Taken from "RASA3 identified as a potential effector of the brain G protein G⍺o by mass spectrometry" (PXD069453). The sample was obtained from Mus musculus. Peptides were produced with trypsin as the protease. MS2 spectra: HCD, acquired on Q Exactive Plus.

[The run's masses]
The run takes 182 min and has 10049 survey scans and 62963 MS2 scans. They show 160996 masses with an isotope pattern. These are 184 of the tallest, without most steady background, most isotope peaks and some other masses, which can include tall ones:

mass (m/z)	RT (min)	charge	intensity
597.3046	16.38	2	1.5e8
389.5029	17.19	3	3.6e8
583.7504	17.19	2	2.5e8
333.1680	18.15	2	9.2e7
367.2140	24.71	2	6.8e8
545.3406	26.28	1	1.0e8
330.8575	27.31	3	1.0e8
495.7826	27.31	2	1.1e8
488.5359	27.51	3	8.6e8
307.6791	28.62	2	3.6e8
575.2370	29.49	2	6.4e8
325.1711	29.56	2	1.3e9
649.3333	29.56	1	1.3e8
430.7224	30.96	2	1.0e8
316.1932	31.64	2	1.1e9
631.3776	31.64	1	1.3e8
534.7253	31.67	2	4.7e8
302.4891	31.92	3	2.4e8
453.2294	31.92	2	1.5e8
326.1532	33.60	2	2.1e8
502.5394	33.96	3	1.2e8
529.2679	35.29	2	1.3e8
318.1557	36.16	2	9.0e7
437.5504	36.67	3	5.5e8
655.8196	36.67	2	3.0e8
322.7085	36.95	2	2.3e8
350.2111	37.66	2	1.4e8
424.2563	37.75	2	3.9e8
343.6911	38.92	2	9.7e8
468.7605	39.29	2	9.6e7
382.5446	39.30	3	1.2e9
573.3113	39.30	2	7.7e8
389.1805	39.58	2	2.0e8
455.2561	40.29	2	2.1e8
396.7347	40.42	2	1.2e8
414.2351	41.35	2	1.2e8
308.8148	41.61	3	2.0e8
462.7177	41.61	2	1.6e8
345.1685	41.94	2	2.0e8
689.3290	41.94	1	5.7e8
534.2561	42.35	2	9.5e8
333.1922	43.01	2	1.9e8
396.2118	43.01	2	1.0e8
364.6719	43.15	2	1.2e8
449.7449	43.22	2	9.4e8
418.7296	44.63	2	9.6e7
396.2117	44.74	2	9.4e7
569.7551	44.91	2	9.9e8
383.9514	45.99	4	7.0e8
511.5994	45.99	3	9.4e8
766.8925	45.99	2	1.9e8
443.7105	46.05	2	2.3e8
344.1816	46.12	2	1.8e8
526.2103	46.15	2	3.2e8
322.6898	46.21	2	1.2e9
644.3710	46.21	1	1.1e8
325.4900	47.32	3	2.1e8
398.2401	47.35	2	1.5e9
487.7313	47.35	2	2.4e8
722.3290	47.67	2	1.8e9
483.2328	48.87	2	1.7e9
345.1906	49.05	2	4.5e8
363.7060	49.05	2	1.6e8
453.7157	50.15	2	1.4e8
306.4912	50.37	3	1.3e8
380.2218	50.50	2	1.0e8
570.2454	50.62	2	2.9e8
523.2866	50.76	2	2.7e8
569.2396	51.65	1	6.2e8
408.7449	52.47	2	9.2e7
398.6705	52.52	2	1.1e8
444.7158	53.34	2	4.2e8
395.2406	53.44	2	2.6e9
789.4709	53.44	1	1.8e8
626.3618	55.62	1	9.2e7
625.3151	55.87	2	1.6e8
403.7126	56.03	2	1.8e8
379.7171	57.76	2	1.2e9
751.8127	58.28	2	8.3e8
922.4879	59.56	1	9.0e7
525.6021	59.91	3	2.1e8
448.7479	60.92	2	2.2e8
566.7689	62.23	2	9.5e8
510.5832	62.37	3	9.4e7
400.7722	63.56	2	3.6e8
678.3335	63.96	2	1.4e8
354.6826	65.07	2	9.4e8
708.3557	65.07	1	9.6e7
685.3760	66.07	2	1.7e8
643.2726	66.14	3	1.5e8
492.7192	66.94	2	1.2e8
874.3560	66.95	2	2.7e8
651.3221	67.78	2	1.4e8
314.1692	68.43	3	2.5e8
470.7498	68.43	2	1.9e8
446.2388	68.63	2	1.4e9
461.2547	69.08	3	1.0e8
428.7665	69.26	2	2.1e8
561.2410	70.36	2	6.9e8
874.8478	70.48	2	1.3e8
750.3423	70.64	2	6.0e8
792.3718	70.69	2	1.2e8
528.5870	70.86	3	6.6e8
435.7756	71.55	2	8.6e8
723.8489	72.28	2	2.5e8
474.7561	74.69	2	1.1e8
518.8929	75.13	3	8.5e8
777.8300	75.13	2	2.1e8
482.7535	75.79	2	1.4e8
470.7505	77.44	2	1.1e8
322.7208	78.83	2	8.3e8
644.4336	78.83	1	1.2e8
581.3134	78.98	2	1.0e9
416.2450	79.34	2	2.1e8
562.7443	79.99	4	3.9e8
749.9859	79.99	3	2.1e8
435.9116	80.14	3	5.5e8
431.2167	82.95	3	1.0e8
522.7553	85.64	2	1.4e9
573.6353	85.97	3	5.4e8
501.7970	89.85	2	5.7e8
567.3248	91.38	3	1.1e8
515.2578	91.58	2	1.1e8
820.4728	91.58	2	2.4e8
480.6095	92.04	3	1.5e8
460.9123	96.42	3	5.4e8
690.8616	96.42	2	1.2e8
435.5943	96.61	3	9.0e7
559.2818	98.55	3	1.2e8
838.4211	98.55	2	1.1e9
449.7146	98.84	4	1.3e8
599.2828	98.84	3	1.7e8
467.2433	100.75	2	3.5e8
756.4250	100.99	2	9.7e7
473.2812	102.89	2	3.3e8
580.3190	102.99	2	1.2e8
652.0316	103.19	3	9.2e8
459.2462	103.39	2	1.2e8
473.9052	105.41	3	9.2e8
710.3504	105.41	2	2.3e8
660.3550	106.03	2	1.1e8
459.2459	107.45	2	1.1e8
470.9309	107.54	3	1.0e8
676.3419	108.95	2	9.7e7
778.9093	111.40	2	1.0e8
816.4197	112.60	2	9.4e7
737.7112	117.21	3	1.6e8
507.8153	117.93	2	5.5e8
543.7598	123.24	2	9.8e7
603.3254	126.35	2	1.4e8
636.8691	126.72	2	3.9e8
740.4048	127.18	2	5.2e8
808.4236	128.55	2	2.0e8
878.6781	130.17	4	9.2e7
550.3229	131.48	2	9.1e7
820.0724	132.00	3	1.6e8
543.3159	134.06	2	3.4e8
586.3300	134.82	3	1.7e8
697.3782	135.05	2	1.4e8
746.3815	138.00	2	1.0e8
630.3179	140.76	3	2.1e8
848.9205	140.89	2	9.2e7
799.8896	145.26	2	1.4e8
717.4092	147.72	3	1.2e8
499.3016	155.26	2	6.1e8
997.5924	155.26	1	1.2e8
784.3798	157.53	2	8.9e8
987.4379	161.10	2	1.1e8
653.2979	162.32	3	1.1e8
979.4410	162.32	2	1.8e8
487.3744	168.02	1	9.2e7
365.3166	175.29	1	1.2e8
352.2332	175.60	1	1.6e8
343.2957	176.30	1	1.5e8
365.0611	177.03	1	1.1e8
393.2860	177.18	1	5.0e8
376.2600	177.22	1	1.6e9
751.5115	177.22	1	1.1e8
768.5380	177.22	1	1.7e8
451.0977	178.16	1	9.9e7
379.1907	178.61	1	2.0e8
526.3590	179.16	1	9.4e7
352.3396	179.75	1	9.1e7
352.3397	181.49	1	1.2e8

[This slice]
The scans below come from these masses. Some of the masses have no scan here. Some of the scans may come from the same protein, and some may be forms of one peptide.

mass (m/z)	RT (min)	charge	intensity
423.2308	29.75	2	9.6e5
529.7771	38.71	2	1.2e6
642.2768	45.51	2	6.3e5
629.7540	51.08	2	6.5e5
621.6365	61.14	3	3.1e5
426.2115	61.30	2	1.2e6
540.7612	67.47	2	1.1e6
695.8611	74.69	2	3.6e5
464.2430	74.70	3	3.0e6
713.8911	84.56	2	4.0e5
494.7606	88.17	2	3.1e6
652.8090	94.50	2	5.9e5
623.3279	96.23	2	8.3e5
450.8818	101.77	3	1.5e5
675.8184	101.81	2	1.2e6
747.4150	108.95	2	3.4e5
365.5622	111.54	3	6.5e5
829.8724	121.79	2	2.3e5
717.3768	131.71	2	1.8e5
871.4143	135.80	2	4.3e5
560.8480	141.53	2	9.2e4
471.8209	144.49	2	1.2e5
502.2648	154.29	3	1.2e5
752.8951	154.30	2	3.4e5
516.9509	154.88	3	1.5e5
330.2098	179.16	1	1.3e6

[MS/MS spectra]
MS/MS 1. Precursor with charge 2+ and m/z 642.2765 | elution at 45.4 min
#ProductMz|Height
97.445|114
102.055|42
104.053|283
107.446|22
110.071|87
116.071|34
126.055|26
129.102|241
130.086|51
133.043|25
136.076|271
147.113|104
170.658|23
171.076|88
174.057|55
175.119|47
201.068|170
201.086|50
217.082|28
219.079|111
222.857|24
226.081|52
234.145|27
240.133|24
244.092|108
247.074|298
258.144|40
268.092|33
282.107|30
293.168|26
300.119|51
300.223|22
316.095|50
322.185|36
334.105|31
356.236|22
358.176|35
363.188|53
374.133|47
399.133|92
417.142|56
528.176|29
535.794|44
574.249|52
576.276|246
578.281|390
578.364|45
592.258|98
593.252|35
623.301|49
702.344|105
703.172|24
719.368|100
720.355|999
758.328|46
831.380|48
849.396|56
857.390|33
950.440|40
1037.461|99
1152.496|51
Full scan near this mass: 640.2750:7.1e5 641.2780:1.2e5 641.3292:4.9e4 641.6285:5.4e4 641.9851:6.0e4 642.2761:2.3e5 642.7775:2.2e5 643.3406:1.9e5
Top candidate: MDSTEPPYSQ[Deamidated]K
Match probability: 0.98
From: Elongation factor 1-alpha 1 (Eef1a1, P10126)
Marked peaks: 720.355 = y6 | 247.074 = b2 | 104.053 = M immonium | 136.076 = Y immonium | 129.102 = y1-18 | 219.079 = a2 | 702.344 = y6-18 | 147.113 = y1 | 1037.461 = y9 | 849.396 = y7 | 417.142 = b4-18 | 363.188 = y3 | 574.249 = int PPYSQ[Deamidated] | 130.086 = y1-17 | 1152.496 = y10 | 316.095 = b3-18 | 623.301 = y5 | 831.380 = y7-18 | 102.055 = E immonium | 258.144 = y2-18 | 950.440 = y8 | 358.176 = int PPY | 334.105 = b3 | 217.082 = int SQ[Deamidated]

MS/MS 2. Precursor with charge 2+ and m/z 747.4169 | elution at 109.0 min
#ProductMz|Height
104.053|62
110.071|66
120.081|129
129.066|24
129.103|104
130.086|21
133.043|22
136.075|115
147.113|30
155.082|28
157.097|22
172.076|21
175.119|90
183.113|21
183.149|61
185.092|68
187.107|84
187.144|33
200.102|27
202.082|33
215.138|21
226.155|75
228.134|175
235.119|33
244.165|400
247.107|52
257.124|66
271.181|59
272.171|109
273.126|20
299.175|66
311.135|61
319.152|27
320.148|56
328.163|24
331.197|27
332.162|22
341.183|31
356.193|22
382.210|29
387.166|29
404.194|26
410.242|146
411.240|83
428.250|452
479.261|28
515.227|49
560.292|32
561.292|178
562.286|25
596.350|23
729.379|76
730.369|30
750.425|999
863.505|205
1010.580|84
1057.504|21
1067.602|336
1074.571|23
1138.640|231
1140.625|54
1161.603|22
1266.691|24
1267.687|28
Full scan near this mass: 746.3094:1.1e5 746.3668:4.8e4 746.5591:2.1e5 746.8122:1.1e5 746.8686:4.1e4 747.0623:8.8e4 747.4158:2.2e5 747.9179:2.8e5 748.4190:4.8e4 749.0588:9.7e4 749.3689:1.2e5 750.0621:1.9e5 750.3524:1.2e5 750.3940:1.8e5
Top candidate: GAVQAGFLPGPAGVPR
Match probability: 0.99
From: Exocyst complex component 8 (Exoc8, Q6PGF7)
Marked peaks: 750.425 = y8 | 1067.602 = y11 | 1138.640 = y12 | 863.505 = y9 | 228.134 = b3 | 120.081 = F immonium | 272.171 = y2 | 129.103 = int GV-28 | 175.119 = y1 | 1010.580 = y10 | 411.240 = y4-17 | 257.124 = int QAG | 1267.687 = y13+i | 155.082 = int PG | 479.261 = int PGPAGV | 200.102 = int QA | 404.194 = int QAGF | 129.066 = b2 | 1266.691 = y13 | 596.350 = y6 | 157.097 = int GV | 356.193 = b4

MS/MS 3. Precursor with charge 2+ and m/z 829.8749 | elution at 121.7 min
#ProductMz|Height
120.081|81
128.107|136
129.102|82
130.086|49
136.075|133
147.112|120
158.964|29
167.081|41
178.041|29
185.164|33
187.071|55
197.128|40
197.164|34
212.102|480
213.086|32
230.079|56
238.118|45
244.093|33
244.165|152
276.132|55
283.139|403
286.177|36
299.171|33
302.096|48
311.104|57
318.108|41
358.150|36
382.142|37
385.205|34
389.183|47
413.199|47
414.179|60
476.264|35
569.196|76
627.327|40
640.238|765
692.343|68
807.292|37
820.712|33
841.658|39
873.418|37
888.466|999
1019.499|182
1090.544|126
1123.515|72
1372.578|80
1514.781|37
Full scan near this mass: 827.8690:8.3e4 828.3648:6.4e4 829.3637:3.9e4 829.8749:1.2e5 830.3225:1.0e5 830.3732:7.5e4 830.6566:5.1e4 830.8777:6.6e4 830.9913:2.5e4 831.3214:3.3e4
Top candidate: [Gln->pyro-Glu]-QDMPNAMPVSELTDK
Match probability: 0.90
From: ADP-ribosylation factor 5 (Arf5, P84084)
Marked peaks: 888.466 = y8 | 640.238 = b6 | 212.102 = int PN | 283.139 = int PNA | 1019.499 = y9 | 1090.544 = y10 | 147.112 = y1 | 129.102 = y1-18 | 569.196 = b5 | 692.343 = y6 | 414.179 = int MPNA | 130.086 = y1-17 | 413.199 = int PVSE | 197.128 = int PV | 476.264 = y4

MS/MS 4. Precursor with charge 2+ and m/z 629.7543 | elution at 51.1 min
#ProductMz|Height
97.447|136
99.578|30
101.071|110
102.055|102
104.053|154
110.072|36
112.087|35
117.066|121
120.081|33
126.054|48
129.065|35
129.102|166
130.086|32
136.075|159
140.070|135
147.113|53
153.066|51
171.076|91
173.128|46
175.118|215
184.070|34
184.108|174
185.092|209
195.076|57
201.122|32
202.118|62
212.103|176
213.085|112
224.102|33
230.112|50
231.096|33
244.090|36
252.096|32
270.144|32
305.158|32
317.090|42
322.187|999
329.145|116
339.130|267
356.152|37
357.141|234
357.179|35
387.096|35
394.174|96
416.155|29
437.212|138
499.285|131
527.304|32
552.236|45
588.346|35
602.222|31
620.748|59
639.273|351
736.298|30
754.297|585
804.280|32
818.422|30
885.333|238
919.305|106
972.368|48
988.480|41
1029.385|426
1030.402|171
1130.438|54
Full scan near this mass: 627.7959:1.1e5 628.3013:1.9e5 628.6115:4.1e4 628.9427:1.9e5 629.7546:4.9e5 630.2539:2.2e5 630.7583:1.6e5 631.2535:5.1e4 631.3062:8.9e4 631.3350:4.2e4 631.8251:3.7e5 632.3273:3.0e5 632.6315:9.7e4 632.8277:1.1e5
Top candidate: QTGSMDSDDFR
Match probability: 0.99
From: Actinin alpha 4 (Actn4, A0A1L1SV25)
Marked peaks: 322.187 = y2 | 754.297 = y6 | 1029.385 = y9 | 639.273 = y5 | 885.333 = y7 | 357.141 = b4-17 | 175.118 = y1 | 212.103 = b2-18 | 104.053 = M immonium | 437.212 = y3 | 213.085 = b2-17 | 101.071 = a1 | 919.305 = b9-18 | 202.118 = a2 | 620.748 = parent-18^2 | 1130.438 = y10 | 230.112 = b2 | 972.368 = y8 | 552.236 = y4 | 356.152 = b4-18 | 112.087 = R-17 immonium | 120.081 = F immonium | 305.158 = y2-17 | 804.280 = b8-18 | 602.222 = b6-18

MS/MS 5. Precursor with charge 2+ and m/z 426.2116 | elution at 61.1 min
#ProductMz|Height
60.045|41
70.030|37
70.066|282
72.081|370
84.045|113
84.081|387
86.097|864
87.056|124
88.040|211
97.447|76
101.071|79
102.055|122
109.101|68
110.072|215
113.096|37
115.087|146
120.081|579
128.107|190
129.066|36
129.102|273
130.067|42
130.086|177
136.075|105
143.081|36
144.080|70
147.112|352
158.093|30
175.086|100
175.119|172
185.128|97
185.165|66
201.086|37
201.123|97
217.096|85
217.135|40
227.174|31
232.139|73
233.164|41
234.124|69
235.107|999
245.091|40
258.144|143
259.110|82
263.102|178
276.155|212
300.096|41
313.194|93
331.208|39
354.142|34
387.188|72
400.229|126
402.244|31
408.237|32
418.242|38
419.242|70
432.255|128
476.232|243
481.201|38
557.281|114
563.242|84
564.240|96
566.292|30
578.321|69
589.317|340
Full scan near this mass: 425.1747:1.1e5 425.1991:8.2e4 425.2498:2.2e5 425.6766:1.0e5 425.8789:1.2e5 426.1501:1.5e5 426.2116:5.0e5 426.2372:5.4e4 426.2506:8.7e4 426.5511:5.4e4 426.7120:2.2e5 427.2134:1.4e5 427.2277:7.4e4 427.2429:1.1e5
Top candidate: DFLAEEK
Match probability: 0.90
From: Retinol dehydrogenase 11 (Rdh11, Q9QYF1)
Marked peaks: 235.107 = a2 | 86.097 = L/I immonium | 120.081 = F immonium | 84.081 = K-17 immonium | 147.112 = y1 | 589.317 = y5 | 129.102 = y1-18 | 476.232 = y4 | 276.155 = y2 | 88.040 = a1 | 263.102 = b2 | 130.086 = y1-17 | 258.144 = y2-18 | 102.055 = E immonium | 84.045 = E-18 immonium | 185.128 = int LA | 387.188 = y3-18 | 245.091 = b2-18 | 201.086 = int AE

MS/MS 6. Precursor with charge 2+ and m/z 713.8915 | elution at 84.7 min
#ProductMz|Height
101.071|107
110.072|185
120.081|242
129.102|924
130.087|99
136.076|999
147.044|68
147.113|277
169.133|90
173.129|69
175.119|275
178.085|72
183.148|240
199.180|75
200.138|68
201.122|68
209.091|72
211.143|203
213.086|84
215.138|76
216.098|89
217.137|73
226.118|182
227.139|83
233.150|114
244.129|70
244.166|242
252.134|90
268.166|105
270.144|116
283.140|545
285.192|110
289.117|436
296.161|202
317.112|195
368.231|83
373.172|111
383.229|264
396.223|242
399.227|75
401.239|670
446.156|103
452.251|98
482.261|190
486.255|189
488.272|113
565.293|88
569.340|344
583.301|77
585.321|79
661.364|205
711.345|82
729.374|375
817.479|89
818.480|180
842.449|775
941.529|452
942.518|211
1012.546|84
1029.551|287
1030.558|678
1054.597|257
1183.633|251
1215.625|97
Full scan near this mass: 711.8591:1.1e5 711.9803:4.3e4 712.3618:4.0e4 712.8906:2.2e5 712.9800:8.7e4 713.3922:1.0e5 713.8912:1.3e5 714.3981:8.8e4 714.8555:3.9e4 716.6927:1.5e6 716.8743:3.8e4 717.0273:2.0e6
Top candidate: DKELVIC[Carbamidomethyl]PPVTR
Match probability: 0.98
From: WD repeat-containing protein 7 (Wdr7, Q920I9)
Marked peaks: 842.449 = y7 | 941.529 = y8 | 729.374 = y6 | 569.340 = y5 | 175.119 = y1 | 1054.597 = y9 | 1183.633 = y10 | 486.255 = b4 | 226.118 = b2-18 | 373.172 = b3 | 585.321 = b5 | 244.129 = b2

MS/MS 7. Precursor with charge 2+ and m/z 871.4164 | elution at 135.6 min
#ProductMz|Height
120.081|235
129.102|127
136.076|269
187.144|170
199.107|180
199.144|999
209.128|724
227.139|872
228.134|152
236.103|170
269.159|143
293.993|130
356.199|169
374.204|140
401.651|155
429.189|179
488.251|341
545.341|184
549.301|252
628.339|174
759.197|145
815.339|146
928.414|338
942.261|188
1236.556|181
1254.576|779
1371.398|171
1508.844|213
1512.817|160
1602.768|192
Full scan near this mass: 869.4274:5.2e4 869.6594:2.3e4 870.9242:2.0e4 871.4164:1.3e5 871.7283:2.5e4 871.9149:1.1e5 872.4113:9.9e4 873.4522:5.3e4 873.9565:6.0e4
Top candidate: [Delta:H(2)C(2)]-LSFNPTQLEEQC[Carbamidomethyl]HI
Match probability: 0.90
From: Beta-lactoglobulin (LGB, P02754, Bos taurus), a common contaminant
Marked peaks: 199.144 = a2 | 227.139 = b2 | 1254.576 = y10 | 209.128 = b2-18 | 488.251 = b4 | 928.414 = y7 | 120.081 = F immonium | 1236.556 = y10-18 | 199.107 = int PT | 429.189 = y3 | 356.199 = b3-18 | 815.339 = y6 | 269.159 = y2 | 374.204 = b3

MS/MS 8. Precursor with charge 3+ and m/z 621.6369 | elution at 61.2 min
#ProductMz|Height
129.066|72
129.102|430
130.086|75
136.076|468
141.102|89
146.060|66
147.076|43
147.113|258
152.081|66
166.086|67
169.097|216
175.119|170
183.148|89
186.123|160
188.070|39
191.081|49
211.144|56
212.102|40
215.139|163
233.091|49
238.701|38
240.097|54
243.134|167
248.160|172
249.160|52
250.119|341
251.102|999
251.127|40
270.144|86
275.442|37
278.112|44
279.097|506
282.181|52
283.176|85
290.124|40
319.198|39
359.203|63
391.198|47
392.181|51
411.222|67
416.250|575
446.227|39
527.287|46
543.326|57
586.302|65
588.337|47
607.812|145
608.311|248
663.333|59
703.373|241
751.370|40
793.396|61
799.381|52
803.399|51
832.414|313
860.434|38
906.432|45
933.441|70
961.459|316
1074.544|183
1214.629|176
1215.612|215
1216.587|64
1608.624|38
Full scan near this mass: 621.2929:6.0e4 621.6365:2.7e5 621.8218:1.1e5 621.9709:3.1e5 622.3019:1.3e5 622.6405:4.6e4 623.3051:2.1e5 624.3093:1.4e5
Top candidate: N[Deamidated]YLEQPGKEC[Carbamidomethyl]VQPATK
Match probability: 0.45
Other possibilities: NYLEQPGKEC[Carbamidomethyl]VQ[Deamidated]PATK, probability 0.30; NYLEQ[Deamidated]PGKEC[Carbamidomethyl]VQPATK, probability 0.20
From: Sarcoplasmic/endoplasmic reticulum calcium ATPase 2 (Atp2a2, O55143)
Marked peaks (best match): 251.102 = a2 | 416.250 = y4 | 279.097 = b2 | 136.076 = Y immonium | 129.102 = y1-18 | 147.113 = y1 | 169.097 = int PA | 1214.629 = y11 | 248.160 = y2 | 243.134 = int LE | 215.139 = int LE-28 | 186.123 = int GK | 607.812 = y11^2 | 141.102 = int PA-28 | 270.144 = int PAT | 283.176 = int PGK | 130.086 = y1-17 | 663.333 = y12-17^2 | 392.181 = b3 | 527.287 = y5-17 | 319.198 = y3

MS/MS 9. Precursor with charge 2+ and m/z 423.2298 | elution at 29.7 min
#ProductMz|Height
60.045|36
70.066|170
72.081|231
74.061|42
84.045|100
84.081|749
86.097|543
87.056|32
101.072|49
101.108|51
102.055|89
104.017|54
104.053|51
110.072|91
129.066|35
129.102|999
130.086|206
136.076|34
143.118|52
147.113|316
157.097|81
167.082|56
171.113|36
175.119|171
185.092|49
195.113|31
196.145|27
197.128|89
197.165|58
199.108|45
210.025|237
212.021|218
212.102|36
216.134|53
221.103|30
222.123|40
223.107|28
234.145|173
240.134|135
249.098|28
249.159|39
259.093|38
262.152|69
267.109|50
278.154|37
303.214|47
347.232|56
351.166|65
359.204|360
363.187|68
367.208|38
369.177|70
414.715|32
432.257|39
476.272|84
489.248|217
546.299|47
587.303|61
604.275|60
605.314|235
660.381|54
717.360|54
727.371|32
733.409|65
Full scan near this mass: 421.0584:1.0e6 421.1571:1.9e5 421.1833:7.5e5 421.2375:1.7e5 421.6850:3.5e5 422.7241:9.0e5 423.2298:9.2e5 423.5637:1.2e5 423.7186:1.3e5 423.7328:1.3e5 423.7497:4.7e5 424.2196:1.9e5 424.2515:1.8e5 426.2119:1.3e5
Top candidate: KIDPNMK
Match probability: 0.99
From: Cytoplasmic dynein 1 light intermediate chain 1 (Dync1li1, Q8R1Q8)
Marked peaks: 129.102 = y1-18 | 84.081 = K-17 immonium | 86.097 = L/I immonium | 147.113 = y1 | 489.248 = y4 | 130.086 = y1-17 | 70.066 = P immonium | 604.275 = y5 | 717.360 = y6 | 104.053 = M immonium | 101.108 = a1 | 278.154 = y2 | 87.056 = N immonium | 414.715 = parent-17^2

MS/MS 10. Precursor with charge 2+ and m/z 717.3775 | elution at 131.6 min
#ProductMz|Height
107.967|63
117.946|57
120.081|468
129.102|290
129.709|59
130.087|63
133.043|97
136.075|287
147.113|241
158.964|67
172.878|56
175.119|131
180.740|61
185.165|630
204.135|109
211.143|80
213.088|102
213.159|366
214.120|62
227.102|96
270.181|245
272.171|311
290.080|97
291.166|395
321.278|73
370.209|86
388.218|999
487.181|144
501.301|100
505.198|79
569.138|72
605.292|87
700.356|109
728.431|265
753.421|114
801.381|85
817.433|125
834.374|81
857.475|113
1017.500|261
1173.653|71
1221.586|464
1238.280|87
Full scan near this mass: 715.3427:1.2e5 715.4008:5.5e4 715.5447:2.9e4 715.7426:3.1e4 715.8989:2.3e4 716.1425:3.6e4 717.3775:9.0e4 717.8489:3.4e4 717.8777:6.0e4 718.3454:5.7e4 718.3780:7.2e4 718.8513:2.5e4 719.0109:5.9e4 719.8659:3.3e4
Top candidate: VLGFC[Carbamidomethyl]Q[Deamidated]LNLPSGK
Match probability: 0.95
From: Sodium/potassium-transporting ATPase subunit alpha-2 (Atp1a2, Q6PIE5)
Marked peaks: 388.218 = y4 | 185.165 = a2 | 120.081 = F immonium | 1221.586 = y11 | 291.166 = y3 | 213.159 = b2 | 129.102 = y1-18 | 728.431 = y7 | 1017.500 = y9 | 270.181 = b3 | 147.113 = y1 | 857.475 = y8 | 204.135 = y2 | 501.301 = y5 | 290.080 = int C[Carbamidomethyl]Q[Deamidated] | 133.043 = C(cam) immonium | 370.209 = y4-18 | 211.143 = int LP | 130.087 = y1-17

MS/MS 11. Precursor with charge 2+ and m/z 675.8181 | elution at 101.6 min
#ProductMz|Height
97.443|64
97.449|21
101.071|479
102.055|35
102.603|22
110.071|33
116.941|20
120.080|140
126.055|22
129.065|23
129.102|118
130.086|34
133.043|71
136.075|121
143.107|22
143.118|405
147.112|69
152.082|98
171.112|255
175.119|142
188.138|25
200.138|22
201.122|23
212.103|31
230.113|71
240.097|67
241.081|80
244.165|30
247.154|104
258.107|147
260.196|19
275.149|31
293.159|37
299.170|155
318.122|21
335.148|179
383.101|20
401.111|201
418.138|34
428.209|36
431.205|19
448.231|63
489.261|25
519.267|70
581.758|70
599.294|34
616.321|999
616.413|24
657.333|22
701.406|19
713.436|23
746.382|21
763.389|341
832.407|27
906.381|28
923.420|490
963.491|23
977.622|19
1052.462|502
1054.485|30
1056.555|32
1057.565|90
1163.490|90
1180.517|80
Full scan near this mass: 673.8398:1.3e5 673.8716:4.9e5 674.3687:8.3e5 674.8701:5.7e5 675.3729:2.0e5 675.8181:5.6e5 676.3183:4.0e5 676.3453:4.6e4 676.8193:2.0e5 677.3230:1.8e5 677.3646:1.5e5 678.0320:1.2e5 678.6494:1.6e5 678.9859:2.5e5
Top candidate: GLQEC[Carbamidomethyl]FPAIC[Carbamidomethyl]R
Match probability: 0.99
From: WD repeat-containing protein 7 (Wdr7, Q920I9)
Marked peaks: 616.321 = y5 | 1052.462 = y8 | 923.420 = y7 | 101.071 = Q immonium | 143.118 = a2 | 763.389 = y6 | 171.112 = b2 | 335.148 = y2 | 299.170 = b3 | 258.107 = int QE | 175.119 = y1 | 120.080 = F immonium | 1163.490 = y9-17 | 1180.517 = y9 | 133.043 = C(cam) immonium | 230.113 = int QE-28 | 519.267 = y4 | 581.758 = y9-18^2 | 240.097 = int QE-18 | 448.231 = y3 | 428.209 = b4 | 102.055 = E immonium | 418.138 = int QEC[Carbamidomethyl] | 599.294 = y5-17 | 318.122 = y2-17 | 431.205 = y3-17

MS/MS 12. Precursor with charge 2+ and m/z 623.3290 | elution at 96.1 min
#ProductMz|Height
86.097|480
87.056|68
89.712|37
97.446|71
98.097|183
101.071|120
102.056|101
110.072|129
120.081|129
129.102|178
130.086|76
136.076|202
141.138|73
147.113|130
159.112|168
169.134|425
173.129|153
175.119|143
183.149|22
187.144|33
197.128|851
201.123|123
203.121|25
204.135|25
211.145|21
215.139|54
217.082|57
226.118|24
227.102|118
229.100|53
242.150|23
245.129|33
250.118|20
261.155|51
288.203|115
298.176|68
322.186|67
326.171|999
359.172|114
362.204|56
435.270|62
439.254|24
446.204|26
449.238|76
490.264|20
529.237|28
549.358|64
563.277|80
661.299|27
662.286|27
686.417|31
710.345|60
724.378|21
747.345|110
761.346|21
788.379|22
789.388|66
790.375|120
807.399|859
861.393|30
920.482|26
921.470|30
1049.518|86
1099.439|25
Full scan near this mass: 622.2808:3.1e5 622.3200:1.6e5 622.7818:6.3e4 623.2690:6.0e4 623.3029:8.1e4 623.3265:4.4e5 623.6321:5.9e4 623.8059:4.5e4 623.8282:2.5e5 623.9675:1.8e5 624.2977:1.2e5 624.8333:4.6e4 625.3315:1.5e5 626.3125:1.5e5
Top candidate: [Delta:H(2)C(2)]-VAEIPFNSTNK
Match probability: 0.85
Other possibilities: anything else, probability 0.15
From: Sodium/potassium-transporting ATPase subunit alpha-2 (Atp1a2, Q6PIE5) (or a close relative)
Marked peaks: 326.171 = b3 | 807.399 = y7 | 197.128 = b2 | 86.097 = L/I immonium | 169.134 = a2 | 98.097 = a1 | 129.102 = y1-18 | 147.113 = y1 | 120.081 = F immonium | 790.375 = y7-17 | 359.172 = int PFN | 102.056 = E immonium | 1049.518 = y9 | 563.277 = y5 | 130.086 = y1-17 | 449.238 = y4 | 87.056 = N immonium | 298.176 = a3 | 789.388 = y7-18 | 710.345 = y6 | 362.204 = y3 | 261.155 = y2 | 245.129 = int PF | 920.482 = y8 | 446.204 = int PFNS | 439.254 = b4 | 183.149 = int IP-28 | 211.145 = int IP

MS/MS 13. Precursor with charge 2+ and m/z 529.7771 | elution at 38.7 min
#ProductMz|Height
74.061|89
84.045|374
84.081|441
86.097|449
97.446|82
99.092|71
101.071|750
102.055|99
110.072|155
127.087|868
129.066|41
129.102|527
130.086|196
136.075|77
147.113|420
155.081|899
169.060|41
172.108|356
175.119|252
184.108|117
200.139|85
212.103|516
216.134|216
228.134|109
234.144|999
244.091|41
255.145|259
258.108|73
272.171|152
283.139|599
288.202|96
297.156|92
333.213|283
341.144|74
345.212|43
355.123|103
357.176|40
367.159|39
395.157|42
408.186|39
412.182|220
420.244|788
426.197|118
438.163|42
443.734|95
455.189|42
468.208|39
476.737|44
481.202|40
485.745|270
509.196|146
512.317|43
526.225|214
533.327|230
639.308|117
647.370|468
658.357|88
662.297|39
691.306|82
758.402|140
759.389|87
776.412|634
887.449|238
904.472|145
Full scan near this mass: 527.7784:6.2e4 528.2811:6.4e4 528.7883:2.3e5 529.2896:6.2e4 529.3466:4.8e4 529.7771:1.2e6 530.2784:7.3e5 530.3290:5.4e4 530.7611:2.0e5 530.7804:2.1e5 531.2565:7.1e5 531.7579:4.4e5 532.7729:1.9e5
Top candidate: [Delta:H(2)C(2)]-AGQENISVSK
Match probability: 0.90
From: Sodium/potassium-transporting ATPase subunit alpha-2 (Atp1a2, Q6PIE5)
Marked peaks: 234.144 = y2 | 155.081 = b2 | 127.087 = a2 | 420.244 = y4 | 101.071 = Q immonium | 776.412 = y7 | 283.139 = b3 | 129.102 = y1-18 | 647.370 = y6 | 86.097 = L/I immonium | 84.081 = K-17 immonium | 147.113 = y1 | 84.045 = E-18 immonium | 333.213 = y3 | 255.145 = a3 | 887.449 = y8-17 | 533.327 = y5 | 412.182 = b4 | 216.134 = y2-18 | 526.225 = b5 | 130.086 = y1-17 | 509.196 = b5-17 | 904.472 = y8 | 758.402 = y7-18 | 639.308 = b6 | 228.134 = int NI | 102.055 = E immonium | 443.734 = y8-18^2 | 759.389 = y7-17 | 200.139 = int NI-28 | 258.108 = int QE | 395.157 = b4-17 | 244.091 = int EN | 357.176 = int ENI

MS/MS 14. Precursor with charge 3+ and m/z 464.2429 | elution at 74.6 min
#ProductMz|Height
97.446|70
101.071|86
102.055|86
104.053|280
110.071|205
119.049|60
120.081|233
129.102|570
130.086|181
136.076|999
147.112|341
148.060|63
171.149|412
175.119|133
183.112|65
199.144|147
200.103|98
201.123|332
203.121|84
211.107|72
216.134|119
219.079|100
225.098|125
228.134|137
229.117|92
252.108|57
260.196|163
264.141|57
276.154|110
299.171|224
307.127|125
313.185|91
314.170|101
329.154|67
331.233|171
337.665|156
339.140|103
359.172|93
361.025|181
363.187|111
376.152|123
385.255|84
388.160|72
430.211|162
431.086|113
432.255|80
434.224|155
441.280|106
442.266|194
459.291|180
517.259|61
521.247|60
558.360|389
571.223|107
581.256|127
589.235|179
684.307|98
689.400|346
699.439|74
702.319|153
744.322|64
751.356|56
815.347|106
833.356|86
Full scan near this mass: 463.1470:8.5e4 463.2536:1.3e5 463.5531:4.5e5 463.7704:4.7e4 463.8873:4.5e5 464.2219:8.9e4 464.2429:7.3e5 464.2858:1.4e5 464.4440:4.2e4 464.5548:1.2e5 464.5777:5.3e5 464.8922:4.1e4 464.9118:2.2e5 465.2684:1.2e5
Top candidate: YSHNSLMVQAIK
Match probability: 0.99
From: WD repeat-containing protein 7 (Wdr7, Q920I9)
Marked peaks: 136.076 = Y immonium | 129.102 = y1-18 | 558.360 = y5 | 689.400 = y6 | 147.112 = y1 | 201.123 = int SL | 104.053 = M immonium | 299.171 = int VQA | 110.071 = H immonium | 442.266 = y4-17 | 130.086 = y1-17 | 459.291 = y4 | 589.235 = b5 | 331.233 = y3 | 260.196 = y2 | 430.211 = int MVQA | 702.319 = b6 | 228.134 = int VQ | 225.098 = int SH | 571.223 = b5-18 | 441.280 = y4-18 | 815.347 = b7-18 | 339.140 = int SHN | 200.103 = int QA | 684.307 = b6-18 | 359.172 = int MVQ | 313.185 = int QAI | 833.356 = b7 | 101.071 = Q immonium | 388.160 = b3 | 183.112 = int SL-18 | 252.108 = int HN
Likely interfering peptide: VVDLM[Oxidation]AYM[Oxidation]ASKE [z=3] - 148.060 = y1 | 199.144 = b2 | 276.154 = y2 | 314.170 = b3 | 363.187 = y3 | 434.224 = y4 | 581.256 = y5 | 744.322 = y6

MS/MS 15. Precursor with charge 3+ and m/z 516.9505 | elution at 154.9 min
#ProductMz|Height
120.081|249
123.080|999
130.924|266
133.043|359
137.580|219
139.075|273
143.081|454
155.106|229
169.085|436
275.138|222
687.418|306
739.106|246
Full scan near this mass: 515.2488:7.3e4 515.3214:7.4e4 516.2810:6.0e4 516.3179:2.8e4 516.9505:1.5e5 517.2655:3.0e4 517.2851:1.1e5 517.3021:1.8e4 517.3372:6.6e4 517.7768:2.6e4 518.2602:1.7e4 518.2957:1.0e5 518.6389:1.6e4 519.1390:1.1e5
Top candidate: none found

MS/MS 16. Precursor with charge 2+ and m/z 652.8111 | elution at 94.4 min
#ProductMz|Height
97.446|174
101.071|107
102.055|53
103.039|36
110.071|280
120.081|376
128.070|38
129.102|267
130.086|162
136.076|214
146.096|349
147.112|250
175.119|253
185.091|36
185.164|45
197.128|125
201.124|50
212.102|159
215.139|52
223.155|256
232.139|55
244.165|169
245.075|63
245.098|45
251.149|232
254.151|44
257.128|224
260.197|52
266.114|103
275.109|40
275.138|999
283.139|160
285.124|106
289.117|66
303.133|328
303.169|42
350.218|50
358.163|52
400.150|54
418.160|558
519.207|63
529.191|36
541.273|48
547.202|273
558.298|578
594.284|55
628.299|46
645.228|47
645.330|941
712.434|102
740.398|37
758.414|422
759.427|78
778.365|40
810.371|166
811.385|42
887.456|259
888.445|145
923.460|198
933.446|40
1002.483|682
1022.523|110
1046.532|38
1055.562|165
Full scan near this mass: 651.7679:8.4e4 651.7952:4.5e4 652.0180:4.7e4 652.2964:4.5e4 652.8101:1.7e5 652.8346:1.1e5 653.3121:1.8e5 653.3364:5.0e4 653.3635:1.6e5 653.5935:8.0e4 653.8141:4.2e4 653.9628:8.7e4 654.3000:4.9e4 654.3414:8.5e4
Top candidate: [Delta:H(2)C(2)]-EFDELSPSAQR
Match probability: 0.85
Other possibilities: anything else, probability 0.15
From: Sarcoplasmic/endoplasmic reticulum calcium ATPase 2 (Atp2a2, O55143)
Marked peaks: 275.138 = a2 | 645.330 = y6 | 1002.483 = y9 | 558.298 = y5 | 418.160 = b3 | 758.414 = y7 | 120.081 = F immonium | 303.133 = b2 | 547.202 = b4 | 887.456 = y8 | 175.119 = y1 | 101.071 = Q immonium | 285.124 = b2-18 | 245.075 = int DE | 519.207 = a4 | 400.150 = b3-18 | 102.055 = E immonium | 358.163 = int DEL | 201.124 = int LS | 541.273 = y5-17 | 628.299 = y6-17 | 128.070 = a1 | 740.398 = y7-18 | 529.191 = b4-18 | 185.091 = int SP

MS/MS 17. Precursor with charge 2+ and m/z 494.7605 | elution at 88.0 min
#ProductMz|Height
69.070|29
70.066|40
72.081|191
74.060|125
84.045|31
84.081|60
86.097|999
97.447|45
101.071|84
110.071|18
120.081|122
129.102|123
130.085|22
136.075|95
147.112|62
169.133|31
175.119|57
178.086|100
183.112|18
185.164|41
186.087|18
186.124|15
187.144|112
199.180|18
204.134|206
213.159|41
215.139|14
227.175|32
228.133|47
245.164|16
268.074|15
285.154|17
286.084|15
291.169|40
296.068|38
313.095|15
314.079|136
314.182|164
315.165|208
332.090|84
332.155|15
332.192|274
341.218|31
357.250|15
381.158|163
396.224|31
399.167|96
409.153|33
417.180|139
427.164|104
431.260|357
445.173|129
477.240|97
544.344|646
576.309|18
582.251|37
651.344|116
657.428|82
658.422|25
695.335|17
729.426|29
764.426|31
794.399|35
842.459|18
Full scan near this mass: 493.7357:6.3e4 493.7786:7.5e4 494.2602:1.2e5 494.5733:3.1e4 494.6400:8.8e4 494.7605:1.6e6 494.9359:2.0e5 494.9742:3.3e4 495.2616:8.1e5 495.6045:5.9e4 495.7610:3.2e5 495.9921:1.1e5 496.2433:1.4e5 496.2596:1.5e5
Top candidate: C[Pyro-carbamidomethyl]STILVQGK
Match probability: 0.70
Other possibilities: anything else, probability 0.30
From: Sodium/potassium-transporting ATPase subunit alpha-2 (Atp1a2, Q6PIE5), if the peptide is right
Marked peaks: 86.097 = L/I immonium | 544.344 = y5 | 431.260 = y4 | 332.192 = y3 | 315.165 = y3-17 | 204.134 = y2 | 72.081 = V immonium | 314.182 = y3-18 | 417.180 = a4 | 314.079 = b3-18 | 445.173 = b4 | 74.060 = T immonium | 129.102 = y1-18 | 187.144 = int TI-28 | 427.164 = b4-18 | 101.071 = Q immonium | 332.090 = b3 | 657.428 = y6 | 147.112 = y1 | 84.081 = K-17 immonium | 228.133 = int VQ | 213.159 = int LV | 185.164 = int LV-28 | 227.175 = int IL | 84.045 = Q-17 immonium | 341.218 = int LVQ | 130.085 = y1-17 | 186.087 = int QG | 199.180 = int IL-28 | 285.154 = int VQG | 186.124 = y2-18 | 215.139 = int TI

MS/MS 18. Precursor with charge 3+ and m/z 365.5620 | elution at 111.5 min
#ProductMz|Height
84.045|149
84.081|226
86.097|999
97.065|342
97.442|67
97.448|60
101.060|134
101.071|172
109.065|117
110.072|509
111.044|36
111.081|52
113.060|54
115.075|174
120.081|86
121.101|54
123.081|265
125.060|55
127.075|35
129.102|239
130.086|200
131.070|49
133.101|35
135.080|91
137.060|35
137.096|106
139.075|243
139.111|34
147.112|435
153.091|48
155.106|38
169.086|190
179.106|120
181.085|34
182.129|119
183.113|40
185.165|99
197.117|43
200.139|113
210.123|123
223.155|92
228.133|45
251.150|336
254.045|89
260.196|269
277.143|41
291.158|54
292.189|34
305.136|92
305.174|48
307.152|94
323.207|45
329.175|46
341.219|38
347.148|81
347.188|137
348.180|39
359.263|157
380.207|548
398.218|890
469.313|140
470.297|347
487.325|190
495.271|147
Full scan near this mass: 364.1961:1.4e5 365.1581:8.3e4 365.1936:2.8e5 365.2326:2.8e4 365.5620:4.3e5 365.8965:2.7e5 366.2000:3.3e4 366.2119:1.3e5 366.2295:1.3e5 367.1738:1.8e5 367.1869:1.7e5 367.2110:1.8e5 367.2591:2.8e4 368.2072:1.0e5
Top candidate: HLFPIQVIK
Match probability: 0.99
From: WD repeat-containing protein 7 (Wdr7, Q920I9)
Marked peaks: 86.097 = L/I immonium | 398.218 = b3 | 380.207 = b3-18 | 110.072 = H immonium | 147.112 = y1 | 470.297 = y4-17 | 251.150 = b2 | 260.196 = y2 | 129.102 = y1-18 | 84.081 = K-17 immonium | 130.086 = y1-17 | 487.325 = y4 | 101.071 = Q immonium | 359.263 = y3 | 84.045 = Q-17 immonium | 495.271 = b4 | 469.313 = y4-18 | 200.139 = int QV-28 | 223.155 = a2 | 120.081 = F immonium | 228.133 = int QV | 341.219 = int IQV

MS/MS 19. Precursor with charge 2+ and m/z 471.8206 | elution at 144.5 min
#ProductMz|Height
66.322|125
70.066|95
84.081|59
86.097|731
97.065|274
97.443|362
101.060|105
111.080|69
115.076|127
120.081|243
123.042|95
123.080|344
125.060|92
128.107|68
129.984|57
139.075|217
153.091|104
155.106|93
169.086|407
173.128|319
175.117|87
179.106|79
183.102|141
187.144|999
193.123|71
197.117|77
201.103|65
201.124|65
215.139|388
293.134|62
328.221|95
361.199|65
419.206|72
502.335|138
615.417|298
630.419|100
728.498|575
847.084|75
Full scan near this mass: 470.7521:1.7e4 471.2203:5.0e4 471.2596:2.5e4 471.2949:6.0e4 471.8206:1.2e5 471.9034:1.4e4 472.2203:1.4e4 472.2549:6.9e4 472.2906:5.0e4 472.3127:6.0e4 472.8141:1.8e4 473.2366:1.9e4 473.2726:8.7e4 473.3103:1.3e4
Top candidate: TLLLTILR
Match probability: 0.95
From: Cullin-9 (Cul9, Q80TT8)
Marked peaks: 187.144 = a2 | 86.097 = L/I immonium | 728.498 = y6 | 215.139 = b2 | 615.417 = y5 | 502.335 = y4 | 328.221 = b3 | 175.117 = y1

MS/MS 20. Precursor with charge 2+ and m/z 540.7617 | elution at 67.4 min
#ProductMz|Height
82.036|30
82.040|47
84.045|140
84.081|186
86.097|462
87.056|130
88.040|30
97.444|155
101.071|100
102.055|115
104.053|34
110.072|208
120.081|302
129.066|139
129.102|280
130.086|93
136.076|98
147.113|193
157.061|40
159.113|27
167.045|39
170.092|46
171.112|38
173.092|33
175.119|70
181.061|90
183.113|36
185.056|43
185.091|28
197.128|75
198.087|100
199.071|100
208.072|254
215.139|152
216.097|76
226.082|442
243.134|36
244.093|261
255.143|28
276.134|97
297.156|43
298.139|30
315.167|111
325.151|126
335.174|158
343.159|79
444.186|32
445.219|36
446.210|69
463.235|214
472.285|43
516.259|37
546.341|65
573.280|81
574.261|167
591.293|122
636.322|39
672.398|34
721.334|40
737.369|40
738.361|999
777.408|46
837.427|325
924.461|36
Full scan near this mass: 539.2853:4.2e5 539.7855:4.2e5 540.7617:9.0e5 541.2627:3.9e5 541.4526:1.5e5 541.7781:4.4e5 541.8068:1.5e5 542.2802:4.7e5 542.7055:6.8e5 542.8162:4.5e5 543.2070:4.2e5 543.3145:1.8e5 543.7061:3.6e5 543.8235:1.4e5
Top candidate: [Acetyl]-NSVFQQGMK
Match probability: 0.90
From: Sodium/potassium-transporting ATPase subunit alpha-2 (Atp1a2, Q6PIE5) (or a close relative)
Marked peaks: 738.361 = y6 | 226.082 = b2-18 | 837.427 = y7 | 120.081 = F immonium | 129.102 = y1-18 | 244.093 = b2 | 463.235 = y4 | 147.113 = y1 | 84.081 = K-17 immonium | 574.261 = y5-17 | 335.174 = y3 | 84.045 = Q-17 immonium | 129.066 = a1 | 87.056 = N immonium | 325.151 = b3-18 | 591.293 = y5 | 315.167 = a3 | 101.071 = Q immonium | 276.134 = int FQ | 130.086 = y1-17 | 343.159 = b3 | 216.097 = a2 | 446.210 = y4-17 | 157.061 = b1 | 721.334 = y6-17 | 445.219 = y4-18 | 924.461 = y8 | 104.053 = M immonium

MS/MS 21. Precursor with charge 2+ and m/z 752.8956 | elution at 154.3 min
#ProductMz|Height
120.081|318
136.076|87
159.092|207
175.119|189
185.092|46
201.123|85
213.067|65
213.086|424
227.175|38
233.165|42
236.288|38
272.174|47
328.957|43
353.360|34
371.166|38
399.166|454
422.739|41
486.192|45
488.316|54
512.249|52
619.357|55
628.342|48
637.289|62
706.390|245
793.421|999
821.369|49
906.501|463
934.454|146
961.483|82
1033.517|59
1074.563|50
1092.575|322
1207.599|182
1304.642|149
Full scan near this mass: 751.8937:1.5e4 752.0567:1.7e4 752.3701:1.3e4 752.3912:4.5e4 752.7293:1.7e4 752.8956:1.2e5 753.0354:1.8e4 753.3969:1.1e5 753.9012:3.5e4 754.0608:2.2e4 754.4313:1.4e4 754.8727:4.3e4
Top candidate: ISPDWISSMSIIR
Match probability: 0.99
From: WD repeat-containing protein 7 (Wdr7, Q920I9)
Marked peaks: 793.421 = y7 | 906.501 = y8 | 399.166 = int PDW | 213.086 = int PD | 1092.575 = y9 | 706.390 = y6 | 159.092 = W immonium | 175.119 = y1 | 1207.599 = y10 | 1304.642 = y11 | 201.123 = b2 | 619.357 = y5 | 488.316 = y4 | 512.249 = int PDWI | 1074.563 = y9-18 | 185.092 = int SP | 227.175 = int II

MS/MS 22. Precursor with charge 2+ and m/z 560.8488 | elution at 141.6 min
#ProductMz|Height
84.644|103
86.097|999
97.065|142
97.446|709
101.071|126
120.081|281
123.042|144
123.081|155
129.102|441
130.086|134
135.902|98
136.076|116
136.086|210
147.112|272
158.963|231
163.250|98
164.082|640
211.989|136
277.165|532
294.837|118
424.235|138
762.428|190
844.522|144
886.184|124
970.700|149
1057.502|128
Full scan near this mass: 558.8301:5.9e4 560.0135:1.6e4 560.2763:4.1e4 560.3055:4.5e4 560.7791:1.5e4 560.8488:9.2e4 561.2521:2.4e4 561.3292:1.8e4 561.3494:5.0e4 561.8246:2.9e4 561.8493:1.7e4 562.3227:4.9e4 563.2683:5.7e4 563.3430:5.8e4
Relative to scan 18, the neutral mass is about 26.02 Da heavier. The peaks in common include scan 18's y1. Shifted by that mass: that scan's b2 to 277.165, b3 to 424.235.
Top candidate: [Delta:H(2)C(2)]-HLFPIQVIK
Match probability: 0.85
Other possibilities: anything else, probability 0.15
From: WD repeat-containing protein 7 (Wdr7, Q920I9)
Marked peaks: 86.097 = L/I immonium | 164.082 = b1 | 277.165 = b2 | 129.102 = y1-18 | 120.081 = F immonium | 147.112 = y1 | 136.086 = a1 | 762.428 = b6 | 844.522 = y7 | 424.235 = b3 | 130.086 = y1-17 | 101.071 = Q immonium

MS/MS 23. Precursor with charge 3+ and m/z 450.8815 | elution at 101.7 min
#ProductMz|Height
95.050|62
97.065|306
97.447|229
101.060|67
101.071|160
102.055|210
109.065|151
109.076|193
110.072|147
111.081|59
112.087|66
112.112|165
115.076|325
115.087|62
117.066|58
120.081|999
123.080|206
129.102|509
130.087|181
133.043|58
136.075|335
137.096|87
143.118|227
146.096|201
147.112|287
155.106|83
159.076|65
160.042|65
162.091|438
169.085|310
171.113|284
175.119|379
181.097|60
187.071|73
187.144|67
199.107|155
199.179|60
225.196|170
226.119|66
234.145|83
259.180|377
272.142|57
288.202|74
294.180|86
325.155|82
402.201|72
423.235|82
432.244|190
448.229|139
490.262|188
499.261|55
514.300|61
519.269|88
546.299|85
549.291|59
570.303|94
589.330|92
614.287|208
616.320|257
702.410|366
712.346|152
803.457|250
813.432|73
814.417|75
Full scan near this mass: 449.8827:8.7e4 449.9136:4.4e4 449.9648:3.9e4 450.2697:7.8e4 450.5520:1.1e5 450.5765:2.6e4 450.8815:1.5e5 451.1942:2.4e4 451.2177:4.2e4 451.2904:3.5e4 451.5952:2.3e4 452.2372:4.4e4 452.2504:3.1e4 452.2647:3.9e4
The same neutral mass as scan 11, at another charge and at about the same time. Shared peaks include that scan's b2, y1, y3, y4 and y5.
Top candidate: GLQEC[Carbamidomethyl]FPAIC[Carbamidomethyl]R
Match probability: 0.95
From: WD repeat-containing protein 7 (Wdr7, Q920I9)
Marked peaks: 120.081 = F immonium | 175.119 = y1 | 171.113 = b2 | 616.320 = y5 | 143.118 = a2 | 102.055 = E immonium | 101.071 = Q immonium | 448.229 = y3 | 519.269 = y4 | 112.087 = R-17 immonium | 133.043 = C(cam) immonium

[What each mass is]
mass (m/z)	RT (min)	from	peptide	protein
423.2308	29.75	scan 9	KIDPNMK	Dync1li1
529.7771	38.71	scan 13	[Delta:H(2)C(2)]-AGQENISVSK	Atp1a2
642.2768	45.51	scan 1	MDSTEPPYSQ[Deamidated]K	Eef1a1
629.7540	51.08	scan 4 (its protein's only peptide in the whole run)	QTGSMDSDDFR	Actn4 (rests on one peptide)
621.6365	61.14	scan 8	N[Deamidated]YLEQPGKEC[Carbamidomethyl]VQPATK (site uncertain)	Atp2a2
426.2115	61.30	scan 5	DFLAEEK	Rdh11
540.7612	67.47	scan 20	[Acetyl]-NSVFQQGMK	Atp1a2 (or a close relative)
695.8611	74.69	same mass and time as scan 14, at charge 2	YSHNSLMVQAIK	Wdr7
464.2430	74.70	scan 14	YSHNSLMVQAIK	Wdr7
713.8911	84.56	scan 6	DKELVIC[Carbamidomethyl]PPVTR	Wdr7
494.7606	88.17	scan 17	C[Pyro-carbamidomethyl]STILVQGK (uncertain)	Atp1a2, if the peptide is right
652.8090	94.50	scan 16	[Delta:H(2)C(2)]-EFDELSPSAQR	Atp2a2
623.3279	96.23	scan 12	[Delta:H(2)C(2)]-VAEIPFNSTNK	Atp1a2 (or a close relative)
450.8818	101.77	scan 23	GLQEC[Carbamidomethyl]FPAIC[Carbamidomethyl]R	Wdr7
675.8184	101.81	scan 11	GLQEC[Carbamidomethyl]FPAIC[Carbamidomethyl]R	Wdr7
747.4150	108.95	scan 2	GAVQAGFLPGPAGVPR	Exoc8
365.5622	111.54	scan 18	HLFPIQVIK	Wdr7
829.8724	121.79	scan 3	[Gln->pyro-Glu]-QDMPNAMPVSELTDK	Arf5
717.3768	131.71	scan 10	VLGFC[Carbamidomethyl]Q[Deamidated]LNLPSGK	Atp1a2
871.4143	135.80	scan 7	[Delta:H(2)C(2)]-LSFNPTQLEEQC[Carbamidomethyl]HI	LGB of Bos taurus, a contaminant
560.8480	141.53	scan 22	[Delta:H(2)C(2)]-HLFPIQVIK	Wdr7
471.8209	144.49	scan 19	TLLLTILR	Cul9
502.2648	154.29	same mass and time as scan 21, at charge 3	ISPDWISSMSIIR	Wdr7
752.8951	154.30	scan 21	ISPDWISSMSIIR	Wdr7
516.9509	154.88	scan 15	no label	-
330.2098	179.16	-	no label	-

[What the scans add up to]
- Scans 6, 11, 14, 18, 21, 22 and 23: 5 peptides of WD repeat-containing protein 7 (Wdr7, Q920I9). These scans cover residues 156-168, 320-331, 559-567, 669-680 and 1344-1354 of its 1489 residues.
- Scans 8 and 16: 2 peptides of Sarcoplasmic/endoplasmic reticulum calcium ATPase 2 (Atp2a2, O55143). These scans cover residues 656-666 and 989-1004 of its 1044 residues.
- Scans 10, 12, 13 and 20: 4 peptides of Sodium/potassium-transporting ATPase subunit alpha-2 (Atp1a2, Q6PIE5). These scans cover residues 433-442, 475-485, 549-561 and 939-947 of its 1020 residues. 2 of the peptides could also come from a close relative. Scan 17 may belong here too.